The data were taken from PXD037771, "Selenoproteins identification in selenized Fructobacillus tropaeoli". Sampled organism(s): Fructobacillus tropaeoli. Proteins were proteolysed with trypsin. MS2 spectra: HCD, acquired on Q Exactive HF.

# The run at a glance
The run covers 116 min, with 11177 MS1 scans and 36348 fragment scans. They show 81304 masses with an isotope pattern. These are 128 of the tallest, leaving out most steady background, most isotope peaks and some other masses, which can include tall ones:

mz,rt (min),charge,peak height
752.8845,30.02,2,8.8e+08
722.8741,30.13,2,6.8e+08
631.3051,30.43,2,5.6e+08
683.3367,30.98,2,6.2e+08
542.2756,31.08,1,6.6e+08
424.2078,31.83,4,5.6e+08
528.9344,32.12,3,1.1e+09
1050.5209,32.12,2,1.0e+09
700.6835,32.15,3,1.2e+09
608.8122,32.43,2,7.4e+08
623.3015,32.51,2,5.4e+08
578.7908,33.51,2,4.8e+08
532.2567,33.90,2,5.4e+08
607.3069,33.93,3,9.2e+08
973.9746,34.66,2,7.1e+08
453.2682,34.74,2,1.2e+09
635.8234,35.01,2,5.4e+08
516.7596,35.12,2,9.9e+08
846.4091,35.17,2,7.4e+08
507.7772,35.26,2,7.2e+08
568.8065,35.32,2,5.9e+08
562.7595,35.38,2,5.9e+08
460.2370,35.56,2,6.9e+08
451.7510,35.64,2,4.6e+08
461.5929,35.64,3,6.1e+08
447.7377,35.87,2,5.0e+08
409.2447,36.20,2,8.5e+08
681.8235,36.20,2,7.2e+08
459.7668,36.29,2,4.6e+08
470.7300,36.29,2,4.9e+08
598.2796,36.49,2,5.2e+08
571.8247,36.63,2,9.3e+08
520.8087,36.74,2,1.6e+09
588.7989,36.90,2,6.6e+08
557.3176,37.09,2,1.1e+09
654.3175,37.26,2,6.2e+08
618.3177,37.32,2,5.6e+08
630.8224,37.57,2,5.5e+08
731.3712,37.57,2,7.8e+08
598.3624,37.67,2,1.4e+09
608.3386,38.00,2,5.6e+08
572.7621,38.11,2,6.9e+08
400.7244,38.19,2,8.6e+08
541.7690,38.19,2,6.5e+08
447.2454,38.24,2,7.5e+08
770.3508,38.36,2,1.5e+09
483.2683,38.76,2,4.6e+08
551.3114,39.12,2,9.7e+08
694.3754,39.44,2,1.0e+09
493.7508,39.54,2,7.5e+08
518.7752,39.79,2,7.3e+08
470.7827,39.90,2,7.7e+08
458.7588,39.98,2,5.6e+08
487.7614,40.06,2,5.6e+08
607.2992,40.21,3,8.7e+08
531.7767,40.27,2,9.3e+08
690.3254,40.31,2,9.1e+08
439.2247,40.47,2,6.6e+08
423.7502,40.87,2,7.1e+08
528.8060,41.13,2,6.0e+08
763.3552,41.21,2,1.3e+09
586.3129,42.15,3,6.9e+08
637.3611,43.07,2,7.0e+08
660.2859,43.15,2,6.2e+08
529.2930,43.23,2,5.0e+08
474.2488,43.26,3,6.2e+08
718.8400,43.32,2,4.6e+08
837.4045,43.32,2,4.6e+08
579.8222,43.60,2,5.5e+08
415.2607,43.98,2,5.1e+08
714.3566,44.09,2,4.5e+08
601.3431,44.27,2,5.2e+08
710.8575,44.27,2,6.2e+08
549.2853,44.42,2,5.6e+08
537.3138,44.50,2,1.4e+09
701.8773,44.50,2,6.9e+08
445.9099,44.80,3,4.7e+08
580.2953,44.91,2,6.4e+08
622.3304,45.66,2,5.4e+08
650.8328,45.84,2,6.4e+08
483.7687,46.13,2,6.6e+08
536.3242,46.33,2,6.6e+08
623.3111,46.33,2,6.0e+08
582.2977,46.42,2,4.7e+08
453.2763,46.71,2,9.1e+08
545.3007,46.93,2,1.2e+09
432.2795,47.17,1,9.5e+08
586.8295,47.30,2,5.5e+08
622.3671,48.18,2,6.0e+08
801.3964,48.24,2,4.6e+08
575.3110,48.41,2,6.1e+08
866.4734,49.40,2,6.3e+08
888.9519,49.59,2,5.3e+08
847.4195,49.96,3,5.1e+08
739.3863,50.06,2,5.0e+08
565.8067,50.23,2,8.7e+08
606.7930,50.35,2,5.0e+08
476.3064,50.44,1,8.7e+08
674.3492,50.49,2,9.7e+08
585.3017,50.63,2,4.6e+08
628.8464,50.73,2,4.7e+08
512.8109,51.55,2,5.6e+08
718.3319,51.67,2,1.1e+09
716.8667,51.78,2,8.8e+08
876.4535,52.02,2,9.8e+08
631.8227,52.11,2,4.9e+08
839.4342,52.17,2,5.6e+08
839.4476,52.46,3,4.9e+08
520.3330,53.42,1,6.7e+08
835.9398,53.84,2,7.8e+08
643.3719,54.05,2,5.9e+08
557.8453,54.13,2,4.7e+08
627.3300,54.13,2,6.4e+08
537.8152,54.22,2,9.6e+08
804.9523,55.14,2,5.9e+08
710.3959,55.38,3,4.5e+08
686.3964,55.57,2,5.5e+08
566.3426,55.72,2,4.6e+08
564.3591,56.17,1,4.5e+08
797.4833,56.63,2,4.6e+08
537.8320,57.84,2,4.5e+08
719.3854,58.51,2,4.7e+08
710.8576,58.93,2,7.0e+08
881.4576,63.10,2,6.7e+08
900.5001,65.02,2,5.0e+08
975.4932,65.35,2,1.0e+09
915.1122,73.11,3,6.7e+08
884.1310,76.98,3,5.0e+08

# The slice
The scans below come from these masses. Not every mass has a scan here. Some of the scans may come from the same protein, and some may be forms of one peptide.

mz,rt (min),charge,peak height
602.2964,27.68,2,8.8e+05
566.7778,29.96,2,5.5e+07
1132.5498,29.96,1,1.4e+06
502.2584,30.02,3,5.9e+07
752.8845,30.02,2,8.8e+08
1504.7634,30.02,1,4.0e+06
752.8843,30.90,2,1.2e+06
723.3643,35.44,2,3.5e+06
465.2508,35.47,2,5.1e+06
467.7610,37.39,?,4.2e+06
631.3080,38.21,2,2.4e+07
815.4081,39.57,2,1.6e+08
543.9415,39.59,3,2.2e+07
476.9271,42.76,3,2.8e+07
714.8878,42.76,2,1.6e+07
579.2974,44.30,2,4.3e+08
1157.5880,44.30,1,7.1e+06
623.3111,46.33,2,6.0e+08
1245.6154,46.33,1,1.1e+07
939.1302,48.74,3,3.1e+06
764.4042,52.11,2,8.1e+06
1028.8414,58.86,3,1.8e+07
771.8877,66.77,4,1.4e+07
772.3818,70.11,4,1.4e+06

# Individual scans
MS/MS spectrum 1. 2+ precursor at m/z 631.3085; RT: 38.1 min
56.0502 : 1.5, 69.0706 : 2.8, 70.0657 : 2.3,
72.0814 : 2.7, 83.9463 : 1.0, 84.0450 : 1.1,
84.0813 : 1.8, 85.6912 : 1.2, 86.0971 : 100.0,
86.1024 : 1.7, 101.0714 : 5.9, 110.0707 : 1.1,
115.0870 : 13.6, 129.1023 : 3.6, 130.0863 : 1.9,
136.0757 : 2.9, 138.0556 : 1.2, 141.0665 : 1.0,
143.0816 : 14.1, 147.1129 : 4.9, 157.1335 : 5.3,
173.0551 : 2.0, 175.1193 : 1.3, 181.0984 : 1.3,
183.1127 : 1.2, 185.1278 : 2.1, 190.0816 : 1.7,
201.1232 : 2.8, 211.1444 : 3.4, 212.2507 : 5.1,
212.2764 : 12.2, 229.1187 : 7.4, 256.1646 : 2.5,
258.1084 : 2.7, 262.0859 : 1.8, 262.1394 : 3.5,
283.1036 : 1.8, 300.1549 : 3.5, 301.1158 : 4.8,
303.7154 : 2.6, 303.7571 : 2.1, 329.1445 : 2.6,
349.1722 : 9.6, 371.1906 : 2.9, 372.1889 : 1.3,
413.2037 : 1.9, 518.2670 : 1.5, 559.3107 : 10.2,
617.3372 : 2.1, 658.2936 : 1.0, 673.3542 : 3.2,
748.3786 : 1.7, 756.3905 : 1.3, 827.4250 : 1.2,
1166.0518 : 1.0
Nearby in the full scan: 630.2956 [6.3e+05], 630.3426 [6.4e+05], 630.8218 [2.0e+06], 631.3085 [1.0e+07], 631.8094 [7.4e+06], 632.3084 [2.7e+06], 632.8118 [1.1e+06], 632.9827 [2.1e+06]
Marked peaks: 147.1129 = y1, 262.1394 = y2, 349.1722 = y3, 559.3107 = y5, 673.3542 = y6, 143.0816 = b2, 256.1646 = b3, 371.1906 = b4, 129.1023 = y1-H2O, 130.0863 = y1-NH3, 756.3905 = y7-CH4SO, 827.4250 = y8-CH4SO, 115.0870 = a2, 157.1335 = internal AI-CO, 183.1127 = internal LS-H2O, 185.1278 = internal AI, 201.1232 = internal LS, 211.1444 = internal PL, 229.1187 = internal ID, 262.0859 = internal M[Oxidation]N, 300.1549 = internal AID, 413.2037 = internal PLSD, 70.0657 = imm(P), 84.0813 = imm(K-NH3), 86.0971 = imm(L/I)
Likeliest peptide: AAIDAM[Oxidation]NPLSDK
Est. probability: 99%
Other candidates: n/a
Further peaks fit a co-eluting peptide: DGQVLMVQNTR, charge 2, m/z 630.82; its peaks: 173.0551 = b2, 175.1193 = y1, 301.1158 = b3, 518.2670 = y4, 617.3372 = y5, 748.3786 = y6

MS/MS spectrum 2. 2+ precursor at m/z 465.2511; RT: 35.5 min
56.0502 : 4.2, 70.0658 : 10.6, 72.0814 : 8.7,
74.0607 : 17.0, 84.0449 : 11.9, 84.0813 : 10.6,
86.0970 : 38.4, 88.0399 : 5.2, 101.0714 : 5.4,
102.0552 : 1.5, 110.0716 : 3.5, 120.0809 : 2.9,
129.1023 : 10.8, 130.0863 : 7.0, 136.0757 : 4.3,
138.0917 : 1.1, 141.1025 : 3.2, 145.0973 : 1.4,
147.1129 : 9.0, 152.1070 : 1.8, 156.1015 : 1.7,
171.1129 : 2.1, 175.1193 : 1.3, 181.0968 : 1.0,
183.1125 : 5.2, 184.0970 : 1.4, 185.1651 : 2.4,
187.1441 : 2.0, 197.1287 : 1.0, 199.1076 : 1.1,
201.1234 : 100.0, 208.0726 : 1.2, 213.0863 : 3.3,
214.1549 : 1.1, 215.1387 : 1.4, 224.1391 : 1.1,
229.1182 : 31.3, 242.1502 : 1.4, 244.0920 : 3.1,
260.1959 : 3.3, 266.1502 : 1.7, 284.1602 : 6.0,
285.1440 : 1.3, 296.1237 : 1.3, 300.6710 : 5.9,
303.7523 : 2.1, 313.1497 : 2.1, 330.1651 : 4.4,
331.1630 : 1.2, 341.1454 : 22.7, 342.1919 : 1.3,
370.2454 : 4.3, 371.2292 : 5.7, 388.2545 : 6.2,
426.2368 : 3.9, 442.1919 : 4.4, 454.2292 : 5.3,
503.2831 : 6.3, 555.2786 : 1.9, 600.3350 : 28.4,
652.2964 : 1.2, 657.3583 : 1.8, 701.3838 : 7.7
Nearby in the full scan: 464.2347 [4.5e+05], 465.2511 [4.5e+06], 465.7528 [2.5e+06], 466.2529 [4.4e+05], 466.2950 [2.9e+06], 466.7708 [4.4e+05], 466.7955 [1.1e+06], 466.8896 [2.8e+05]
Marked peaks: 147.1129 = y1, 260.1959 = y2, 388.2545 = y3, 503.2831 = y4, 600.3350 = y5, 300.6710 = y5++, 701.3838 = y6, 229.1182 = b2, 330.1651 = b3, 129.1023 = y1-H2O, 130.0863 = y1-NH3, 370.2454 = y3-H2O, 371.2292 = y3-NH3, 342.1919 = y6-H2O++, 652.2964 = b6-H2O, 88.0399 = a1, 201.1234 = a2, 171.1129 = internal TP-CO, 181.0968 = internal TP-H2O, 187.1441 = internal LT-CO, 197.1287 = internal LT-H2O, 199.1076 = internal TP, 213.0863 = internal PD, 214.1549 = internal QI-CO, 215.1387 = internal LT, 242.1502 = internal QI, 244.0920 = internal DQ, 341.1454 = internal PDQ, 442.1919 = internal TPDQ, 454.2292 = internal PDQI, 70.0658 = imm(P), 74.0607 = imm(T), 84.0449 = imm(Q-NH3), 84.0813 = imm(K-NH3), 86.0970 = imm(L/I), 101.0714 = imm(Q)
Likeliest peptide: DLTPDQIK
Est. probability: 99%
Other candidates: n/a

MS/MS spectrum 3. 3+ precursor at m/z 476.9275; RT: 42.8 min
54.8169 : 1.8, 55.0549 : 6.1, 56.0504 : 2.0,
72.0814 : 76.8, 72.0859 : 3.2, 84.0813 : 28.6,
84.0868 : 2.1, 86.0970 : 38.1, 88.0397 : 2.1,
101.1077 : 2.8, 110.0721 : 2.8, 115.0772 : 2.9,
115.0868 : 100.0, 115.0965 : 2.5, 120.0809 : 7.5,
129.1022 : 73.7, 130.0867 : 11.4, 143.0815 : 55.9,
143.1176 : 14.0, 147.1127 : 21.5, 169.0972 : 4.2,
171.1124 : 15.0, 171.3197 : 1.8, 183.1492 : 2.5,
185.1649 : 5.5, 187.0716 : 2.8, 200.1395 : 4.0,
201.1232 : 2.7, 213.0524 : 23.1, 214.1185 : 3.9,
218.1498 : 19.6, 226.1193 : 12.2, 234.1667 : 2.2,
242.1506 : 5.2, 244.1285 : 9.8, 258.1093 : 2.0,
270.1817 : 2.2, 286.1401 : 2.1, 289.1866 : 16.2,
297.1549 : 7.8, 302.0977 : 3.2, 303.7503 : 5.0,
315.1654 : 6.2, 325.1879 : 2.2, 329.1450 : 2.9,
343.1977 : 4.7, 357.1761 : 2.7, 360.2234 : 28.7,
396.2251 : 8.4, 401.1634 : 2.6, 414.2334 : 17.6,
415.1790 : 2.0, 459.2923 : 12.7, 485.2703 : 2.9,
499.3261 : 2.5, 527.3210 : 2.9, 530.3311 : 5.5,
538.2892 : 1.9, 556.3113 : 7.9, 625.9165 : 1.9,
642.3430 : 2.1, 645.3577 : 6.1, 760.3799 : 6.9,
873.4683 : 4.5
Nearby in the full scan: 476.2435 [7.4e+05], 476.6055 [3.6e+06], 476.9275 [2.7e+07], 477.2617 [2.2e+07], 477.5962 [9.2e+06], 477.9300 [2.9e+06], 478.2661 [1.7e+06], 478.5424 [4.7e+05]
Marked peaks: 147.1127 = y1, 218.1498 = y2, 289.1866 = y3, 360.2234 = y4, 459.2923 = y5, 530.3311 = y6, 645.3577 = y7, 760.3799 = y8, 873.4683 = y9, 143.0815 = b2, 214.1185 = b3, 329.1450 = b4, 556.3113 = b6, 129.1022 = y1-H2O, 130.0867 = y1-NH3, 200.1395 = y2-H2O, 201.1232 = y2-NH3, 343.1977 = y4-NH3, 115.0868 = a2, 143.1176 = internal AV-CO, 171.1124 = internal AV, 187.0716 = internal AD, 242.1506 = internal AVA, 244.1285 = internal DK, 258.1093 = internal AAD, 286.1401 = internal DAV, 302.0977 = internal DDA, 315.1654 = internal ADK, 357.1761 = internal DAVA, 401.1634 = internal DDAV, 414.2334 = internal ADKV, 415.1790 = internal IDDA, 72.0814 = imm(V), 84.0813 = imm(K-NH3), 86.0970 = imm(L/I), 88.0397 = imm(D), 101.1077 = imm(K)
Likeliest peptide: AAADKVIDDAVAAAK
Est. probability: 99%
Other candidates: n/a

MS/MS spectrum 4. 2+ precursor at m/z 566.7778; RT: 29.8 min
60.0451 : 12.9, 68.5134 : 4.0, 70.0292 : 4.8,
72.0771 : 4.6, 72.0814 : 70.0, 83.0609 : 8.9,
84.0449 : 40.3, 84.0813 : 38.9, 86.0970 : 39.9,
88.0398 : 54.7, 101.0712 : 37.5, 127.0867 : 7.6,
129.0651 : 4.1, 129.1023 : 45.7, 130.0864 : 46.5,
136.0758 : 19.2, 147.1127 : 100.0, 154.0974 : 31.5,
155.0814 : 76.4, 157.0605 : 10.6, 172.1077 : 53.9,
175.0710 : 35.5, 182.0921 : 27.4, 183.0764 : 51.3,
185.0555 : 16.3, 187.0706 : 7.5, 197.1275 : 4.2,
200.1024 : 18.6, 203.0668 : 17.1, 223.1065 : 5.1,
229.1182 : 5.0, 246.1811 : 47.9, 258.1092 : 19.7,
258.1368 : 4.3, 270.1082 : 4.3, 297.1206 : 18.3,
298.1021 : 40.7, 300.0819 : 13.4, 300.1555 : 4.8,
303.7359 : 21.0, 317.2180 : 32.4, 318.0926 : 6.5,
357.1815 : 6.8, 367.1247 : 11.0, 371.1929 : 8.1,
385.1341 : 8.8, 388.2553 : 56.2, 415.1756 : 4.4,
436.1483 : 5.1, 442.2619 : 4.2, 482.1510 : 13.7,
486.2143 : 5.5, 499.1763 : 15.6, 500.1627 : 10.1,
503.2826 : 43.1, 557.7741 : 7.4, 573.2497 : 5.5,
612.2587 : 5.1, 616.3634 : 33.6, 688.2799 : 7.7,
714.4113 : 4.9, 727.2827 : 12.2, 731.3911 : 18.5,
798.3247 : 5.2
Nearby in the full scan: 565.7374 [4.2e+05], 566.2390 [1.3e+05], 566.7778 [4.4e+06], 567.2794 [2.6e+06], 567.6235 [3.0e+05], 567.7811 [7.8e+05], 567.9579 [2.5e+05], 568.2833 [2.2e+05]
Marked peaks: 147.1127 = y1, 246.1811 = y2, 317.2180 = y3, 388.2553 = y4, 503.2826 = y5, 616.3634 = y6, 731.3911 = y7, 200.1024 = b2, 129.1023 = y1-H2O, 130.0864 = y1-NH3, 182.0921 = b2-H2O, 183.0764 = b2-NH3, 297.1206 = b3-H2O, 298.1021 = b3-NH3, 385.1341 = b4-NH3, 499.1763 = b5-H2O, 500.1627 = b5-NH3, 612.2587 = b6-H2O, 727.2827 = b7-H2O, 798.3247 = b8-H2O, 101.0712 = a1, 172.1077 = a2, 557.7741 = parent-H2O++, 175.0710 = internal DS-CO, 185.0555 = internal DS-H2O, 187.0706 = internal AD, 203.0668 = internal DS, 229.1182 = internal DI, 258.1092 = internal DAA, 300.0819 = internal DSD-H2O, 300.1555 = internal IDA, 318.0926 = internal DSD, 371.1929 = internal IDAA, 60.0451 = imm(S), 72.0814 = imm(V), 84.0449 = imm(Q-NH3), 84.0813 = imm(K-NH3), 86.0970 = imm(L/I), 88.0398 = imm(D)
Likeliest peptide: QADSDIDAAVK
Est. probability: 99%
Other candidates: n/a

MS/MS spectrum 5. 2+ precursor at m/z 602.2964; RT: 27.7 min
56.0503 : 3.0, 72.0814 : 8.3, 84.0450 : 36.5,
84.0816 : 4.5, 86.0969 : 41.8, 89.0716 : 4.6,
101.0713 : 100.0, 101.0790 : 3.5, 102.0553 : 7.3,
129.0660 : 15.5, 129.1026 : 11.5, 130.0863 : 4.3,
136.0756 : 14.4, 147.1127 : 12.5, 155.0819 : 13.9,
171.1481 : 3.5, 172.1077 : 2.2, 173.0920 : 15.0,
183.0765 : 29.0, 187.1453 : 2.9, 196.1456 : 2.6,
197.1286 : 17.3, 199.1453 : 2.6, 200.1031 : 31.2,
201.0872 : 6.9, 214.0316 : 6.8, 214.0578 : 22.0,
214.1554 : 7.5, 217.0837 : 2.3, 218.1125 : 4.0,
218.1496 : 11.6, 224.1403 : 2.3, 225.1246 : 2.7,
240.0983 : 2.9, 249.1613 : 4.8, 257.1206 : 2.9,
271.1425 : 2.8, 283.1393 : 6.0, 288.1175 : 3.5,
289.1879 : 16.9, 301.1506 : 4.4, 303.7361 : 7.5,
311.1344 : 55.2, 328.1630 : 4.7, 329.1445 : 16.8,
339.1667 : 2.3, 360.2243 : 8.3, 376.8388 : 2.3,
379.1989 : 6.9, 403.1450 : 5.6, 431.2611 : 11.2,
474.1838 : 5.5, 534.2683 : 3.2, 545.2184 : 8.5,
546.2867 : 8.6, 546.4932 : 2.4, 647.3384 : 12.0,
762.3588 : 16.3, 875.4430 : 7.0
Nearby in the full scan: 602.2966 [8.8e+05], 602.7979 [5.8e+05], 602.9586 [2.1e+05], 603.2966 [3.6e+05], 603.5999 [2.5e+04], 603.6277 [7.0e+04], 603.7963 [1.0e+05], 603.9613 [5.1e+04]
Marked peaks: 147.1127 = y1, 218.1496 = y2, 289.1879 = y3, 360.2243 = y4, 431.2611 = y5, 546.2867 = y6, 647.3384 = y7, 762.3588 = y8, 875.4430 = y9, 201.0872 = b2, 329.1445 = b3, 129.1026 = y1-H2O, 130.0863 = y1-NH3, 183.0765 = b2-H2O, 311.1344 = b3-H2O, 102.0553 = a1, 173.0920 = a2, 301.1506 = a3, 172.1077 = internal AQ-CO, 200.1031 = internal AQ, 217.0837 = internal DT, 288.1175 = internal TDA, 403.1450 = internal DTDA, 84.0450 = imm(E-H2O), 84.0816 = imm(K-NH3), 86.0969 = imm(L/I), 101.0713 = imm(Q)
Likeliest peptide: EAQIDTDAAAAK
Est. probability: 99%
Other candidates: n/a

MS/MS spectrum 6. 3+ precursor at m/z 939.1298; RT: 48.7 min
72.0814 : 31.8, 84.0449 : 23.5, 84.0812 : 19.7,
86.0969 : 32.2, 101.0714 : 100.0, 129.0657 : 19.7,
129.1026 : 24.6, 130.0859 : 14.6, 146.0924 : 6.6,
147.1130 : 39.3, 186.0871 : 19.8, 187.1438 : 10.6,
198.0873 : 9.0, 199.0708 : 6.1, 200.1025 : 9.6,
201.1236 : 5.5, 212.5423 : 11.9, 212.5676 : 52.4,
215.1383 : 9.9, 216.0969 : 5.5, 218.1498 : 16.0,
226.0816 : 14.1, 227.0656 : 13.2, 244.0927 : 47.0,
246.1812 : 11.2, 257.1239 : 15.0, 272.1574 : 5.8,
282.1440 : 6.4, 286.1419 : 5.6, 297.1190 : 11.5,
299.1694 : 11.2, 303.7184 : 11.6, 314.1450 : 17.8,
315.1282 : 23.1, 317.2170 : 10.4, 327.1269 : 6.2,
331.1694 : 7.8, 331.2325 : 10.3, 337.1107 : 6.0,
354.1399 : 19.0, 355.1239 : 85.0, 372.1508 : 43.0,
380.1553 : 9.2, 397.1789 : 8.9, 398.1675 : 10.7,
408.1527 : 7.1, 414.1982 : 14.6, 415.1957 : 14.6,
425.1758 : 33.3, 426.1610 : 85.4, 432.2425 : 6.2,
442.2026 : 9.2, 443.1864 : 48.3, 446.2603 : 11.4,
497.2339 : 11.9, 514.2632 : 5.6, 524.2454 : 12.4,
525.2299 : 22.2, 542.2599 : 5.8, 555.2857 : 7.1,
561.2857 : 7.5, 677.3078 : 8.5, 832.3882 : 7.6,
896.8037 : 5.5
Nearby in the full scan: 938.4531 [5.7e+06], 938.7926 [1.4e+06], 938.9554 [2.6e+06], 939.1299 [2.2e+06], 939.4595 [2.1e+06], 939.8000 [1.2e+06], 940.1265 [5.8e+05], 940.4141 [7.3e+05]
Marked peaks: 147.1130 = y1, 246.1812 = y2, 317.2170 = y3, 432.2425 = y4, 129.0657 = b2, 257.1239 = b3, 442.2026 = b5, 555.2857 = b6, 129.1026 = y1-H2O, 130.0859 = y1-NH3, 425.1758 = b5-NH3, 101.0714 = a2, 244.0927 = internal DGA, 272.1574 = internal VAT, 299.1694 = internal ANI, 314.1450 = internal QAN, 372.1508 = internal NGEA, 414.1982 = internal ANID, 72.0814 = imm(V), 84.0449 = imm(E-H2O), 84.0812 = imm(K-NH3), 86.0969 = imm(L/I)
Likeliest peptide: AGQANIDGATDANGVATALQNGEAAVDAVK with an M+3 precursor
Est. probability: 35%
Other candidates: AGQANIDGATDANGVATALQN[Deamidated]GEAAVDAVK with an M+2 precursor, probability 20%; AGQANIDGATDAN[Deamidated]GVATALQNGEAAVDAVK with an M+2 precursor, probability 20%; another sequence or form, probability 25%
A deamidated peptide is hard to tell from a heavier isotope of the unmodified one.

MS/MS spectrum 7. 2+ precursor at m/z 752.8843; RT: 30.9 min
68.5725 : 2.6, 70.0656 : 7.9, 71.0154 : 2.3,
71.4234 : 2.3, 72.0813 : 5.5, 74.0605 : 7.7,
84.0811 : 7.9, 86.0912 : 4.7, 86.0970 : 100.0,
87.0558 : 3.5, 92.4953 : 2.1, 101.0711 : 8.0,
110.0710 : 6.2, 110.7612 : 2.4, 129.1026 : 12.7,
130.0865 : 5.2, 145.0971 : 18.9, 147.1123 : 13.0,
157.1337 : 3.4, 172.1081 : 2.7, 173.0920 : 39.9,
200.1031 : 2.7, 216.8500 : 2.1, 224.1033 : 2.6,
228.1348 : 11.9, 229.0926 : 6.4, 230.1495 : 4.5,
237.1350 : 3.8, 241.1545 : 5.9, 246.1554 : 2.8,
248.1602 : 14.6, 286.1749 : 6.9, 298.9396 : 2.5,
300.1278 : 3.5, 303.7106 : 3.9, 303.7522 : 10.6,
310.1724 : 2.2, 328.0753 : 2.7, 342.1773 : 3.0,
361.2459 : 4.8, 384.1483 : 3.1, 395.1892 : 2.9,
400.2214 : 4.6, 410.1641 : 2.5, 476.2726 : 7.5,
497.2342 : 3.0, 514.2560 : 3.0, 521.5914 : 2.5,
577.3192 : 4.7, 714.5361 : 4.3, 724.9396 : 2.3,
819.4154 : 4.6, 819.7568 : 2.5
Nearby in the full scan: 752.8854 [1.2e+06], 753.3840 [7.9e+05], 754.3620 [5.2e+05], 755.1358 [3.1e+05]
Marked peaks: 147.1123 = y1, 248.1602 = y2, 361.2459 = y3, 476.2726 = y4, 577.3192 = y5, 819.4154 = y7, 173.0920 = b2, 286.1749 = b3, 400.2214 = b4, 514.2560 = b5, 129.1026 = y1-H2O, 130.0865 = y1-NH3, 230.1495 = y2-H2O, 497.2342 = b5-NH3, 74.0605 = a1, 145.0971 = a2, 228.1348 = internal IN, 229.0926 = internal NN, 300.1278 = internal NNA, 342.1773 = internal INN, 84.0811 = imm(K-NH3), 86.0970 = imm(L/I), 87.0558 = imm(N), 101.0711 = imm(Q)
Likeliest peptide: TAINNATNQTDITK
Est. probability: 99%
Other candidates: n/a

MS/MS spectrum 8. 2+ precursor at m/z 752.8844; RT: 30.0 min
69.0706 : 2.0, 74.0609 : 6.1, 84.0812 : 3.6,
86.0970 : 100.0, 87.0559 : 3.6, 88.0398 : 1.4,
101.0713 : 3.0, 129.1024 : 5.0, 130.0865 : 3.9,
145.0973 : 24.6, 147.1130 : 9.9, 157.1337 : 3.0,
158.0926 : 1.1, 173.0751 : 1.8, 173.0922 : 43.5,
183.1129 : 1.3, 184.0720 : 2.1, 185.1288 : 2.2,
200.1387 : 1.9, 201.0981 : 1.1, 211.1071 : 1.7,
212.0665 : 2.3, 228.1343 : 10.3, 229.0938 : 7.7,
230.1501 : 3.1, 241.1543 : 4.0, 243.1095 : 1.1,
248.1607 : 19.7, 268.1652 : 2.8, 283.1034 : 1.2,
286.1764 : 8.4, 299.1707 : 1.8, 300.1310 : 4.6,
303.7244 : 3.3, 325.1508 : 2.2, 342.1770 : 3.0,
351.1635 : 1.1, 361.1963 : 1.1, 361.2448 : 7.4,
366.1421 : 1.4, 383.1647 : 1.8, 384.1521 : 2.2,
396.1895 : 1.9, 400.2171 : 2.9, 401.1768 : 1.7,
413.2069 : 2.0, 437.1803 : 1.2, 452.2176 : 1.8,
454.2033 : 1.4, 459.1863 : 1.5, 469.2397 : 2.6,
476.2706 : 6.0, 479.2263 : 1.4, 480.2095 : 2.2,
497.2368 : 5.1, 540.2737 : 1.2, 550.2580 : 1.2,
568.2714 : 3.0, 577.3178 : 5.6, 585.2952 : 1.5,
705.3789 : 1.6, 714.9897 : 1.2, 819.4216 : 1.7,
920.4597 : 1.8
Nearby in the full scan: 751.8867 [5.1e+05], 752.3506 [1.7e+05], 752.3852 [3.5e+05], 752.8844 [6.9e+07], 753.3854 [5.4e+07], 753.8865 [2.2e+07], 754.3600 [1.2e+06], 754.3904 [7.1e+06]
The same precursor as scan 7. Recurring here: that scan's b3, b4, y1, y2, y3, y4, y5 and y7.
Marked peaks: 147.1130 = y1, 248.1607 = y2, 361.2448 = y3, 476.2706 = y4, 577.3178 = y5, 705.3789 = y6, 819.4216 = y7, 173.0922 = b2, 286.1764 = b3, 400.2171 = b4, 585.2952 = b6, 129.1024 = y1-H2O, 130.0865 = y1-NH3, 230.1501 = y2-H2O, 268.1652 = b3-H2O, 497.2368 = b5-NH3, 568.2714 = b6-NH3, 74.0609 = a1, 145.0973 = a2, 157.1337 = internal AI-CO, 185.1288 = internal AI, 200.1387 = internal IN-CO, 201.0981 = internal NN-CO, 228.1343 = internal IN, 229.0938 = internal NN, 243.1095 = internal NQ, 299.1707 = internal AIN, 300.1310 = internal NNA, 342.1770 = internal INN, 401.1768 = internal NNAT, 459.1863 = internal NQTD, 84.0812 = imm(K-NH3), 86.0970 = imm(L/I), 87.0559 = imm(N), 88.0398 = imm(D), 101.0713 = imm(Q)
Likeliest peptide: TAINNATNQTDITK
Est. probability: 99%
Other candidates: n/a

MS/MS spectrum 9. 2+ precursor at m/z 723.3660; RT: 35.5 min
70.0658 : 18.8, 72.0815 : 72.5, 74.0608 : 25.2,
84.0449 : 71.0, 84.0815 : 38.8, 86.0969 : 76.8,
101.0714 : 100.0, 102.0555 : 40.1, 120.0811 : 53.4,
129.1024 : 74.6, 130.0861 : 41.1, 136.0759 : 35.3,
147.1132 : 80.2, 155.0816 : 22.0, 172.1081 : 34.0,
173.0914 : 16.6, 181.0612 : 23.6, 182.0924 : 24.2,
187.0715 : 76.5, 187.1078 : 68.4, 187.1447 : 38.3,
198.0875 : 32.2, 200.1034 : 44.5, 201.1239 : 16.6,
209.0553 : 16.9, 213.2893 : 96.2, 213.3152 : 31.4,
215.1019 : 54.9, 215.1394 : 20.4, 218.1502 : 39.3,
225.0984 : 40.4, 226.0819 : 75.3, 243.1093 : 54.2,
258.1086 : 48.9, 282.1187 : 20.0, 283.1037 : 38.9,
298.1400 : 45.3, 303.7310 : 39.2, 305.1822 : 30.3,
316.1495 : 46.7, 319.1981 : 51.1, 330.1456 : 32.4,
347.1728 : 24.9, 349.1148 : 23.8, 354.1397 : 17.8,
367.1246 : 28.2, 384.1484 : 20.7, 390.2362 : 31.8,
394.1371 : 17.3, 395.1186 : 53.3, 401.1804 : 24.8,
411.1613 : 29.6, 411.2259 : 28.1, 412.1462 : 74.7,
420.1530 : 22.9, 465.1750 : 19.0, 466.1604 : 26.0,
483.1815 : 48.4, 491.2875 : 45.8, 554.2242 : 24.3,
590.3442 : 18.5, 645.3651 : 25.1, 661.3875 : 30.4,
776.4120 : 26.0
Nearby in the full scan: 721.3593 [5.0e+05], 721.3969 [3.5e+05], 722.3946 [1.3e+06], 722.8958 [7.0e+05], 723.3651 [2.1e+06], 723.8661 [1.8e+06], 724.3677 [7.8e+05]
Marked peaks: 147.1132 = y1, 218.1502 = y2, 319.1981 = y3, 390.2362 = y4, 491.2875 = y5, 590.3442 = y6, 661.3875 = y7, 776.4120 = y8, 243.1093 = b2, 129.1024 = y1-H2O, 130.0861 = y1-NH3, 201.1239 = y2-NH3, 225.0984 = b2-H2O, 226.0819 = b2-NH3, 282.1187 = b3-H2O, 283.1037 = b3-NH3, 411.1613 = b4-H2O, 412.1462 = b4-NH3, 483.1815 = b5-NH3, 554.2242 = b6-NH3, 101.0714 = a1, 258.1086 = internal GEA, 72.0815 = imm(V), 74.0608 = imm(T), 84.0449 = imm(E-H2O), 84.0815 = imm(K-NH3), 102.0555 = imm(E)
Likeliest peptide: QNGEAAVDAVTATAK
Est. probability: 99%
Other candidates: n/a

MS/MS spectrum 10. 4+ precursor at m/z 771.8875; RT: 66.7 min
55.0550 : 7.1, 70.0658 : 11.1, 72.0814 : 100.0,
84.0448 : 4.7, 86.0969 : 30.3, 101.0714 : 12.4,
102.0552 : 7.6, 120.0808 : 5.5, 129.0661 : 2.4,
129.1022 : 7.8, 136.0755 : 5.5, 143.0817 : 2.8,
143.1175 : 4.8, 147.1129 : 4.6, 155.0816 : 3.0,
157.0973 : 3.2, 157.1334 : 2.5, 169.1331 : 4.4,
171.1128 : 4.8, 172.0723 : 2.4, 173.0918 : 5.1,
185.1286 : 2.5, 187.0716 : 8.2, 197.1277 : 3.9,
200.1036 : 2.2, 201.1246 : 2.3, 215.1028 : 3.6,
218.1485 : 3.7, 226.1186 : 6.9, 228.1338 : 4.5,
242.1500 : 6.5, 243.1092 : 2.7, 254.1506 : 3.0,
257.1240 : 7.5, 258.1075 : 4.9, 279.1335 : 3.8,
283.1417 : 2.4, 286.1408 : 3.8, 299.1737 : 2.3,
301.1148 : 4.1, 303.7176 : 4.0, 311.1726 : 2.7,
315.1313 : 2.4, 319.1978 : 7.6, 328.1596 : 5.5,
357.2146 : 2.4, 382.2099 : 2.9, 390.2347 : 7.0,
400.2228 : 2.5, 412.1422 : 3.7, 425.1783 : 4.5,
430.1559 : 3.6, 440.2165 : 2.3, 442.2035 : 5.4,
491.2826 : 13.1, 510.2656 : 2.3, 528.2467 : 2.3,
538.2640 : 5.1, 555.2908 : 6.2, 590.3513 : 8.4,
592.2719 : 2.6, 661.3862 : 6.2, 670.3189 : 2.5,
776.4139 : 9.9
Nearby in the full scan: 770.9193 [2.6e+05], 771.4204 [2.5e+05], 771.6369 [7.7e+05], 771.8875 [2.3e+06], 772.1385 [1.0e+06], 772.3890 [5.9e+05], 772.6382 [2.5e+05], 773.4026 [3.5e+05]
Marked peaks: 147.1129 = y1, 218.1485 = y2, 319.1978 = y3, 390.2347 = y4, 491.2826 = y5, 590.3513 = y6, 661.3862 = y7, 776.4139 = y8, 129.0661 = b2, 257.1240 = b3, 328.1596 = b4, 442.2035 = b5, 555.2908 = b6, 670.3189 = b7, 129.1022 = y1-H2O, 201.1246 = y2-NH3, 425.1783 = b5-NH3, 538.2640 = b6-NH3, 101.0714 = a2, 143.0817 = internal AA, 143.1175 = internal VA-CO, 155.0816 = internal AT-H2O, 157.0973 = internal GV, 157.1334 = internal AL-CO, 171.1128 = internal VA, 172.0723 = internal NG, 173.0918 = internal AT, 185.1286 = internal AL, 187.0716 = internal AD, 200.1036 = internal QA, 215.1028 = internal VD, 228.1338 = internal NI, 242.1500 = internal LQ, 243.1092 = internal QN, 258.1075 = internal AAD, 286.1408 = internal IDG, 299.1737 = internal ANI, 301.1148 = internal NGE, 315.1313 = internal DGAA, 357.2146 = internal ATAL, 72.0814 = imm(V), 84.0448 = imm(E-H2O), 86.0969 = imm(L/I), 102.0552 = imm(E)
Likeliest peptide: AGQANIDGAADAAGVATALQNGEAAVDAVTATAK with an M+1 precursor
Est. probability: 85%
Other candidates: another sequence or form, probability 15%

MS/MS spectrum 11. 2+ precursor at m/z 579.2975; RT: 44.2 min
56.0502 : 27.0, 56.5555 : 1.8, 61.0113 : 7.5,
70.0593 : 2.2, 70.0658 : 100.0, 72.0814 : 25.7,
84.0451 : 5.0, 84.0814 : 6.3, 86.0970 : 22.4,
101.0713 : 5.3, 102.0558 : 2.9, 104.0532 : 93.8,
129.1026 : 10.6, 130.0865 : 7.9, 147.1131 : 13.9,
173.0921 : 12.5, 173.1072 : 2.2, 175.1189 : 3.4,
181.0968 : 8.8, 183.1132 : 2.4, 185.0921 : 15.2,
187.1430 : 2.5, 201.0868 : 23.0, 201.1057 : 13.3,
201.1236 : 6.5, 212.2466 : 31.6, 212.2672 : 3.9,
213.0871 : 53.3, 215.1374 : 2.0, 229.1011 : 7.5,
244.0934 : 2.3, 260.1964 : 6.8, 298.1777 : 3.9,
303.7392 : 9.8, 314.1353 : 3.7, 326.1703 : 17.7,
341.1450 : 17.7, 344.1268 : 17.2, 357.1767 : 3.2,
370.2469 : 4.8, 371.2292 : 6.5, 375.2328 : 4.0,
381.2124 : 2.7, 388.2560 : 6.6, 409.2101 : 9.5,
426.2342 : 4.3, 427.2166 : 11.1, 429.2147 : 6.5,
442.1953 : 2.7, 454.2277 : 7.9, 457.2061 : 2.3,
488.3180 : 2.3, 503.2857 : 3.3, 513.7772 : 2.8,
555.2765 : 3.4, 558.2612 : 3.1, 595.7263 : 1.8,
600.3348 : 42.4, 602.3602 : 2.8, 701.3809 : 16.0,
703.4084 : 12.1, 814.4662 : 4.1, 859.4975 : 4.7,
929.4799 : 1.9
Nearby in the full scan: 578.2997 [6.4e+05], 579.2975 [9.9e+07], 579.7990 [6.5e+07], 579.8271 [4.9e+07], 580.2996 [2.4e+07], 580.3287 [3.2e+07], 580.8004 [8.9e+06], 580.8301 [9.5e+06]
Relative to scan 2, this peptide measures about 228.09 Da heavier. Recurring here: that scan's y1, y2, y3, y4, y5 and y6. Shifted by that mass: that scan's b2 to 457.2061 (b4 here), b3 to 558.2612 (b5 here).
Marked peaks: 147.1131 = y1, 260.1964 = y2, 388.2560 = y3, 503.2857 = y4, 600.3348 = y5, 701.3809 = y6, 814.4662 = y7, 929.4799 = y8, 513.7772 = y9++, 229.1011 = b2, 344.1268 = b3, 457.2061 = b4, 558.2612 = b5, 129.1026 = y1-H2O, 130.0865 = y1-NH3, 370.2469 = y3-H2O, 371.2292 = y3-NH3, 201.1057 = a2, 429.2147 = a4, 185.0921 = internal PD-CO, 187.1430 = internal LT-CO, 213.0871 = internal PD, 215.1374 = internal LT, 244.0934 = internal DQ, 314.1353 = internal TPD, 326.1703 = internal PDL, 341.1450 = internal PDQ, 357.1767 = internal DQI, 427.2166 = internal PDLT, 442.1953 = internal TPDQ, 454.2277 = internal PDQI, 70.0658 = imm(P), 84.0451 = imm(Q-NH3), 84.0814 = imm(K-NH3), 86.0970 = imm(L/I), 101.0713 = imm(Q), 104.0532 = imm(M)
Likeliest peptide: MPDLTPDQIK
Est. probability: 99%
Other candidates: n/a

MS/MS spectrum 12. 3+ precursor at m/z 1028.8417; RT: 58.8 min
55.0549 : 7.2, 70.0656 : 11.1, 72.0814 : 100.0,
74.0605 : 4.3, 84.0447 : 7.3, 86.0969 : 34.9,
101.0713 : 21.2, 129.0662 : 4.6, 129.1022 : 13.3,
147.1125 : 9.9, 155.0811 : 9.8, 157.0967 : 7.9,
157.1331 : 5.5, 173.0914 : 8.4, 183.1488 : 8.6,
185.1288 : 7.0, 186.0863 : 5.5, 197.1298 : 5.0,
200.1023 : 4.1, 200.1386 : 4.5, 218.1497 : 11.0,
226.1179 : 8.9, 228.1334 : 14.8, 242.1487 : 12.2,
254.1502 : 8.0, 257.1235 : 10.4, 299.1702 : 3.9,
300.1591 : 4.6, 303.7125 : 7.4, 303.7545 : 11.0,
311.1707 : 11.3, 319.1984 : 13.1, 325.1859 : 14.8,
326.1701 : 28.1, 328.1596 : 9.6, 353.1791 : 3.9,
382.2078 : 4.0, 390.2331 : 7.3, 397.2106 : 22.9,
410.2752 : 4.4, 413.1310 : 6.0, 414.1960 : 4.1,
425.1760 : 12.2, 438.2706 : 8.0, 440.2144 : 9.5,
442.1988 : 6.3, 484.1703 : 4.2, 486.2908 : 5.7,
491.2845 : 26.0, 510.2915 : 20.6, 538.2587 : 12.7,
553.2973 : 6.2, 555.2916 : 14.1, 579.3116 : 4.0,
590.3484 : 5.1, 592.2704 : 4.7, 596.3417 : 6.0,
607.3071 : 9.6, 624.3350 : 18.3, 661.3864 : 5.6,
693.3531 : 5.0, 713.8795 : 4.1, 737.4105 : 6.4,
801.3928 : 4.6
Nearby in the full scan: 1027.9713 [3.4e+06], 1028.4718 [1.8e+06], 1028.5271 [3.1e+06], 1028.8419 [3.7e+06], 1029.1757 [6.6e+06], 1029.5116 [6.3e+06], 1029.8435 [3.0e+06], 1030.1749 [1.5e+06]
Relative to scan 9, the neutral mass is about 1638.79 Da heavier. Shared peaks include that scan's y1, y2, y3, y4, y5, y6 and y7.
Marked peaks: 147.1125 = y1, 74.0605 = y1++, 218.1497 = y2, 319.1984 = y3, 390.2331 = y4, 491.2845 = y5, 590.3484 = y6, 661.3864 = y7, 129.0662 = b2, 257.1235 = b3, 328.1596 = b4, 442.1988 = b5, 555.2916 = b6, 129.1022 = y1-H2O, 200.1386 = y2-H2O, 425.1760 = b5-NH3, 538.2587 = b6-NH3, 101.0713 = a2, 155.0811 = internal AT-H2O, 157.0967 = internal GV, 157.1331 = internal AL-CO, 173.0914 = internal AT, 185.1288 = internal AL, 186.0863 = internal GQ, 200.1023 = internal QA, 228.1334 = internal NI, 242.1487 = internal LQ, 299.1702 = internal ANI, 414.1960 = internal ANID, 72.0814 = imm(V), 84.0447 = imm(E-H2O), 86.0969 = imm(L/I)
Likeliest peptide: AGQANIDGAADAAGVATALQN[Deamidated]GEAAVDAVTATAK
Est. probability: 80%
Other candidates: AGQANIDGAADAAGVATALQ[Deamidated]NGEAAVDAVTATAK, probability 5%

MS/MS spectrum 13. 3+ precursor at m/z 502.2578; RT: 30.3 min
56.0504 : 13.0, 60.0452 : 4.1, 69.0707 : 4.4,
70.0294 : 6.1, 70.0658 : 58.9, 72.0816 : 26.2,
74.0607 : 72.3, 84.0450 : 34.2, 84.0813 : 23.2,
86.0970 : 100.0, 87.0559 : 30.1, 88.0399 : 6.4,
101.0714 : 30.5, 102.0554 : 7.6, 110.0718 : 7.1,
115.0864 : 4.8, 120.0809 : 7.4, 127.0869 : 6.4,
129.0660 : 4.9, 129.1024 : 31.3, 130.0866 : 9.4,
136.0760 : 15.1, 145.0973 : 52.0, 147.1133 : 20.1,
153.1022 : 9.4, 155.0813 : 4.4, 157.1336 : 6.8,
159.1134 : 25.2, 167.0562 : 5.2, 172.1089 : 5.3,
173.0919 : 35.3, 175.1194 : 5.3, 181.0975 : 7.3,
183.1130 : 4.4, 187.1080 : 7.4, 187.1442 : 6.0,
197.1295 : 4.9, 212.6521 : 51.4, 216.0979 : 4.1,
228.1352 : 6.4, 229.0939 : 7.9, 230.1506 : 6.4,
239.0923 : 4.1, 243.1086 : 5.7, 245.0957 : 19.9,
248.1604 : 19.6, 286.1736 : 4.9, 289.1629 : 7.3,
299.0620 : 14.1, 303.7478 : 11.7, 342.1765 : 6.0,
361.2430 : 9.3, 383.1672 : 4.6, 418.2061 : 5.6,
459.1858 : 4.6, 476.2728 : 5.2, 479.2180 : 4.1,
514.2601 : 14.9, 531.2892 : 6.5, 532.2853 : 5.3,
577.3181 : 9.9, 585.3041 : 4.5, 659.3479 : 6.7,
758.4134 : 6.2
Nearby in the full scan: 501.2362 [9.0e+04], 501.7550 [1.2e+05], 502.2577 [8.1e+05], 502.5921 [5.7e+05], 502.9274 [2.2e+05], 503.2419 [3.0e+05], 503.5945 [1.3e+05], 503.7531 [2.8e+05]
The same neutral mass as scan 7, in a different charge state. Shared peaks include that scan's b2, b3, b5, y1, y2, y3, y4 and y5.
Marked peaks: 147.1133 = y1, 74.0607 = y1++, 248.1604 = y2, 361.2430 = y3, 476.2728 = y4, 577.3181 = y5, 289.1629 = y5++, 173.0919 = b2, 286.1736 = b3, 514.2601 = b5, 585.3041 = b6, 129.1024 = y1-H2O, 130.0866 = y1-NH3, 230.1506 = y2-H2O, 155.0813 = b2-H2O, 145.0973 = a2, 342.1765 = internal INN, 459.1858 = internal NQTD, 84.0450 = imm(Q-NH3), 84.0813 = imm(K-NH3), 86.0970 = imm(L/I), 87.0559 = imm(N), 88.0399 = imm(D), 101.0714 = imm(Q)
Likeliest peptide: TAINNATNQTDITK
Est. probability: 99%
Other candidates: n/a

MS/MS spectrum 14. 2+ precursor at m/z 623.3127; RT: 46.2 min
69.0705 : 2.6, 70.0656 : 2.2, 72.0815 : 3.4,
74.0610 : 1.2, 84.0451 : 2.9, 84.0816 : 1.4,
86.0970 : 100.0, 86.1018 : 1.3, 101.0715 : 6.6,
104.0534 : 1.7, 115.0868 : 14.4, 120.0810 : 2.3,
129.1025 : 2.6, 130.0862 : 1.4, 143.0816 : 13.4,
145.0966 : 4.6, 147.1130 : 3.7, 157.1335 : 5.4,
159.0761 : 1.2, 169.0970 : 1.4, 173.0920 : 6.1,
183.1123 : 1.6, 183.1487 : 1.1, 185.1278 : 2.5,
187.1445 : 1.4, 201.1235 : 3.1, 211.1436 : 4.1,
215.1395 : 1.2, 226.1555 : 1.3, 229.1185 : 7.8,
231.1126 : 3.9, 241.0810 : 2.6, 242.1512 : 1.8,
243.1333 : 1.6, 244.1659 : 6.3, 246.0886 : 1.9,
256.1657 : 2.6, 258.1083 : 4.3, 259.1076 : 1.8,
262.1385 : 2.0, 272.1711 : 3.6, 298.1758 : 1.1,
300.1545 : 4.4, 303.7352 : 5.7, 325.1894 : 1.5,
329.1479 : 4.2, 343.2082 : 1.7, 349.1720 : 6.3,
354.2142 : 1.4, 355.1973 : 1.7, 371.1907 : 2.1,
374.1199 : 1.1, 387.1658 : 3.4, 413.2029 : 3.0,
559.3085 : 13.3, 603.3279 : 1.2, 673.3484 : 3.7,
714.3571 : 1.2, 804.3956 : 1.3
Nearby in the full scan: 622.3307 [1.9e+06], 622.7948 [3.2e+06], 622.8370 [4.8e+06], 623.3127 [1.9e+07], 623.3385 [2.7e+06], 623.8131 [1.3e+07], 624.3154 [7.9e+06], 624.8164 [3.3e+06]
Relative to scan 1, the neutral mass is about 15.99 Da lighter. Recurring here: scan 1's b2, b3, b4, y1, y2, y3, y5 and y6.
Marked peaks: 147.1130 = y1, 262.1385 = y2, 349.1720 = y3, 559.3085 = y5, 673.3484 = y6, 804.3956 = y7, 143.0816 = b2, 256.1657 = b3, 371.1907 = b4, 129.1025 = y1-H2O, 130.0862 = y1-NH3, 115.0868 = a2, 157.1335 = internal AI-CO, 183.1123 = internal LS-H2O, 183.1487 = internal PL-CO, 185.1278 = internal AI, 201.1235 = internal LS, 211.1436 = internal PL, 229.1185 = internal ID, 246.0886 = internal MN, 298.1758 = internal PLS, 300.1545 = internal AID, 325.1894 = internal NPL, 413.2029 = internal PLSD, 70.0656 = imm(P), 84.0816 = imm(K-NH3), 86.0970 = imm(L/I), 104.0534 = imm(M)
Likeliest peptide: AAIDAMNPLSDK
Est. probability: 99%
Other candidates: n/a

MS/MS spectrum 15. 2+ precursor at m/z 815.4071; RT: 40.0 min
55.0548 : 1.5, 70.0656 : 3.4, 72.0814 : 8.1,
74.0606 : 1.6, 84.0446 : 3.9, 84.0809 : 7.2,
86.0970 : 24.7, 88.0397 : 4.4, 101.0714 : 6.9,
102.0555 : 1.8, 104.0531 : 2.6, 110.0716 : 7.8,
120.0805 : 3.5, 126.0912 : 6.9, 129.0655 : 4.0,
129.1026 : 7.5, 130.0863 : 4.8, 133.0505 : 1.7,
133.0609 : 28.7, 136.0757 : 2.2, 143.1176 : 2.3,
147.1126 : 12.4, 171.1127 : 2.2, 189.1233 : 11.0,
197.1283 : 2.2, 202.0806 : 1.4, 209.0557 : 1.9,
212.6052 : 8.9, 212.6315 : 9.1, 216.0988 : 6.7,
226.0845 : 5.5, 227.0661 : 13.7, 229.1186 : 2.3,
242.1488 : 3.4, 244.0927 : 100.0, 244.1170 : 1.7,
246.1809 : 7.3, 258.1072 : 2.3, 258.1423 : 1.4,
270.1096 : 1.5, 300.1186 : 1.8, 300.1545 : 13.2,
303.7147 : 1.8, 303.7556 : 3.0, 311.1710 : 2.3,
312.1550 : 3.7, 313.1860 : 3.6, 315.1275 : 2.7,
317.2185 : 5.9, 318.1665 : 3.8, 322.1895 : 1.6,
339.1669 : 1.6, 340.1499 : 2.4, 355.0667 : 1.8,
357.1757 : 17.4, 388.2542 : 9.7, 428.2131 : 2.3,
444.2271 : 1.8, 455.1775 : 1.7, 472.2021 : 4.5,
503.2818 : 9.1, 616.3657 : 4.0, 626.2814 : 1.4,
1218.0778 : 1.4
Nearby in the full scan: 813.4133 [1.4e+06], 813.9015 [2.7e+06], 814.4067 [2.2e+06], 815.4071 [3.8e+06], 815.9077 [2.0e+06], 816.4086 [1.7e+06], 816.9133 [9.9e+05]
Marked peaks: 147.1126 = y1, 246.1809 = y2, 317.2185 = y3, 388.2542 = y4, 503.2818 = y5, 616.3657 = y6, 244.0927 = b2, 357.1757 = b3, 472.2021 = b4, 129.1026 = y1-H2O, 130.0863 = y1-NH3, 226.0845 = b2-H2O, 227.0661 = b2-NH3, 339.1669 = b3-H2O, 340.1499 = b3-NH3, 455.1775 = b4-NH3, 88.0397 = a1, 216.0988 = a2, 143.1176 = internal AV-CO, 171.1127 = internal AV, 229.1186 = internal ID, 242.1488 = internal QI, 258.1072 = internal DAA, 300.1545 = internal IDA, 315.1275 = internal DQA, 428.2131 = internal IDQA, 72.0814 = imm(V), 74.0606 = imm(T), 84.0446 = imm(Q-NH3), 84.0809 = imm(K-NH3), 86.0970 = imm(L/I), 101.0714 = imm(Q)
Likeliest peptide: DQIDQANTQIDAAVK
Est. probability: 99%
Other candidates: n/a

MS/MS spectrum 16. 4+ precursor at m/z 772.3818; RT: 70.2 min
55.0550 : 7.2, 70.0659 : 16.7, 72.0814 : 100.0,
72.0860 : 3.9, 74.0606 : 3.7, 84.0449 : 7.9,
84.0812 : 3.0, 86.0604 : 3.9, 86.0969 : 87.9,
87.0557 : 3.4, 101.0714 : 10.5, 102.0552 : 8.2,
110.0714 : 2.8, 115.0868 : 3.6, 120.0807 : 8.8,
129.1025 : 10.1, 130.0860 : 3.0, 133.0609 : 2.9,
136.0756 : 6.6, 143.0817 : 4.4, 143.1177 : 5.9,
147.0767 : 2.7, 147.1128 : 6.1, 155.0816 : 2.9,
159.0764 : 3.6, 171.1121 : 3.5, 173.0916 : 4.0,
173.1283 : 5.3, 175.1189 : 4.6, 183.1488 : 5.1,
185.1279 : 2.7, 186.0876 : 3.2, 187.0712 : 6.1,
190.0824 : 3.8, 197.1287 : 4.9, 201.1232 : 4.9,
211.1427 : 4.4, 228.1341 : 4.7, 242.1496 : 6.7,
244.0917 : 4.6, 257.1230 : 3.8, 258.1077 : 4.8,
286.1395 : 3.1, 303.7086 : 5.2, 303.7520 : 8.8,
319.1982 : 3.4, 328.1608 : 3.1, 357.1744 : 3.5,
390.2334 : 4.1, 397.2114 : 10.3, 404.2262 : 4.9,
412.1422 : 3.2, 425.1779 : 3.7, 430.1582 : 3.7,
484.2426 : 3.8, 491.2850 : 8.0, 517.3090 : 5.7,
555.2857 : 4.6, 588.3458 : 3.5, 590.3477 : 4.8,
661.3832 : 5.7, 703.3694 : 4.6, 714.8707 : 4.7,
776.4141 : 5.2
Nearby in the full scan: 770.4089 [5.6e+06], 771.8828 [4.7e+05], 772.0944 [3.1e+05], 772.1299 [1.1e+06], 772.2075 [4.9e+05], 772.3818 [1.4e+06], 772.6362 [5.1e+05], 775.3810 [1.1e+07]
Marked peaks: 147.1128 = y1, 74.0606 = y1++, 319.1982 = y3, 390.2334 = y4, 491.2850 = y5, 590.3477 = y6, 661.3832 = y7, 776.4141 = y8, 257.1230 = b3, 328.1608 = b4, 555.2857 = b6, 129.1025 = y1-H2O, 130.0860 = y1-NH3, 201.1232 = y2-NH3, 425.1779 = b5-NH3, 101.0714 = a2, 115.0868 = internal AA-CO, 143.0817 = internal AA, 143.1177 = internal VA-CO, 155.0816 = internal AT-H2O, 159.0764 = internal AD-CO, 171.1121 = internal VA, 173.0916 = internal AT, 185.1279 = internal AL, 186.0876 = internal GQ, 187.0712 = internal AD, 228.1341 = internal NI, 242.1496 = internal LQ, 244.0917 = internal QN[Deamidated], 258.1077 = internal AAD, 286.1395 = internal IDG, 357.1744 = internal LQN[Deamidated], 430.1582 = internal QN[Deamidated]GE, 72.0814 = imm(V), 84.0449 = imm(E-H2O), 84.0812 = imm(K-NH3), 86.0969 = imm(L/I), 87.0557 = imm(N), 102.0552 = imm(E)
Likeliest peptide: AGQANIDGAADAAGVATALQN[Deamidated]GEAAVDAVTATAK with an M+2 precursor
Est. probability: 80%
Other candidates: AGQANIDGAADAAGVATALQ[Deamidated]NGEAAVDAVTATAK with an M+2 precursor, probability 5%; another sequence or form, probability 15%

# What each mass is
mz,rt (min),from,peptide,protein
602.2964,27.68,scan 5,EAQIDTDAAAAK,Exopolysaccharide export protein/domain GumC/Wzc1 (GumC) (A0ABN9YNG7)
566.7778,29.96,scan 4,QADSDIDAAVK,Exopolysaccharide export protein/domain GumC/Wzc1 (GumC) (A0ABN9YNG7)
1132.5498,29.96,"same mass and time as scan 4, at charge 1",QADSDIDAAVK,Exopolysaccharide export protein/domain GumC/Wzc1 (GumC) (A0ABN9YNG7)
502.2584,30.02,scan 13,TAINNATNQTDITK,Exopolysaccharide export protein/domain GumC/Wzc1 (GumC) (A0ABN9YNG7)
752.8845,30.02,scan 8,TAINNATNQTDITK,Exopolysaccharide export protein/domain GumC/Wzc1 (GumC) (A0ABN9YNG7)
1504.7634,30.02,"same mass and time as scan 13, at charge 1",TAINNATNQTDITK,Exopolysaccharide export protein/domain GumC/Wzc1 (GumC) (A0ABN9YNG7)
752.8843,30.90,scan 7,TAINNATNQTDITK,Exopolysaccharide export protein/domain GumC/Wzc1 (GumC) (A0ABN9YNG7)
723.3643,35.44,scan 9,QNGEAAVDAVTATAK,Exopolysaccharide export protein/domain GumC/Wzc1 (GumC) (A0ABN9YNG7)
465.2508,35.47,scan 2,DLTPDQIK,Exopolysaccharide export protein/domain GumC/Wzc1 (GumC) (A0ABN9YNG7)
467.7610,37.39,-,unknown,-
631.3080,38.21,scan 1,AAIDAM[Oxidation]NPLSDK,Exopolysaccharide export protein/domain GumC/Wzc1 (GumC) (A0ABN9YNG7)
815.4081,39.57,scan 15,DQIDQANTQIDAAVK,Exopolysaccharide export protein/domain GumC/Wzc1 (GumC) (A0ABN9YNG7)
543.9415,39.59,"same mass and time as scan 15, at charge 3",DQIDQANTQIDAAVK,Exopolysaccharide export protein/domain GumC/Wzc1 (GumC) (A0ABN9YNG7)
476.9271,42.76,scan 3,AAADKVIDDAVAAAK,Exopolysaccharide export protein/domain GumC/Wzc1 (GumC) (A0ABN9YNG7)
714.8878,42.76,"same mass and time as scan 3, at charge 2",AAADKVIDDAVAAAK,Exopolysaccharide export protein/domain GumC/Wzc1 (GumC) (A0ABN9YNG7)
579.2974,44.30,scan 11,MPDLTPDQIK,Exopolysaccharide export protein/domain GumC/Wzc1 (GumC) (A0ABN9YNG7)
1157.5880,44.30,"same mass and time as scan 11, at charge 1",MPDLTPDQIK,Exopolysaccharide export protein/domain GumC/Wzc1 (GumC) (A0ABN9YNG7)
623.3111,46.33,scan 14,AAIDAMNPLSDK,Exopolysaccharide export protein/domain GumC/Wzc1 (GumC) (A0ABN9YNG7)
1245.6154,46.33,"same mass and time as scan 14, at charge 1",AAIDAMNPLSDK,Exopolysaccharide export protein/domain GumC/Wzc1 (GumC) (A0ABN9YNG7)
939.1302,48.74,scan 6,AGQANIDGATDANGVATALQNGEAAVDAVK with an M+3 precursor (only a guess),"Exopolysaccharide export protein/domain GumC/Wzc1 (GumC) (A0ABN9YNG7), if the peptide is right"
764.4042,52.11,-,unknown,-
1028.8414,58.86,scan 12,AGQANIDGAADAAGVATALQN[Deamidated]GEAAVDAVTATAK (uncertain),Exopolysaccharide export protein/domain GumC/Wzc1 (GumC) (A0ABN9YNG7)
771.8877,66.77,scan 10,AGQANIDGAADAAGVATALQNGEAAVDAVTATAK with an M+1 precursor,Exopolysaccharide export protein/domain GumC/Wzc1 (GumC) (A0ABN9YNG7)
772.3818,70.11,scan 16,AGQANIDGAADAAGVATALQN[Deamidated]GEAAVDAVTATAK with an M+2 precursor (uncertain),Exopolysaccharide export protein/domain GumC/Wzc1 (GumC) (A0ABN9YNG7)

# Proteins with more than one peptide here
- Scans 1, 2, 3, 4, 5, 7, 8, 9, 10, 11, 12, 13, 14, 15 and 16: 10 peptides of Exopolysaccharide export protein/domain GumC/Wzc1 (GumC) (R53137_KAKDMLNK_00104, A0ABN9YNG7). These scans cover residues 2809-2857, 2884-2895, 2899-2924, 2967-2987 and 3033-3047 of its 5165 residues. Scan 6 may belong here too.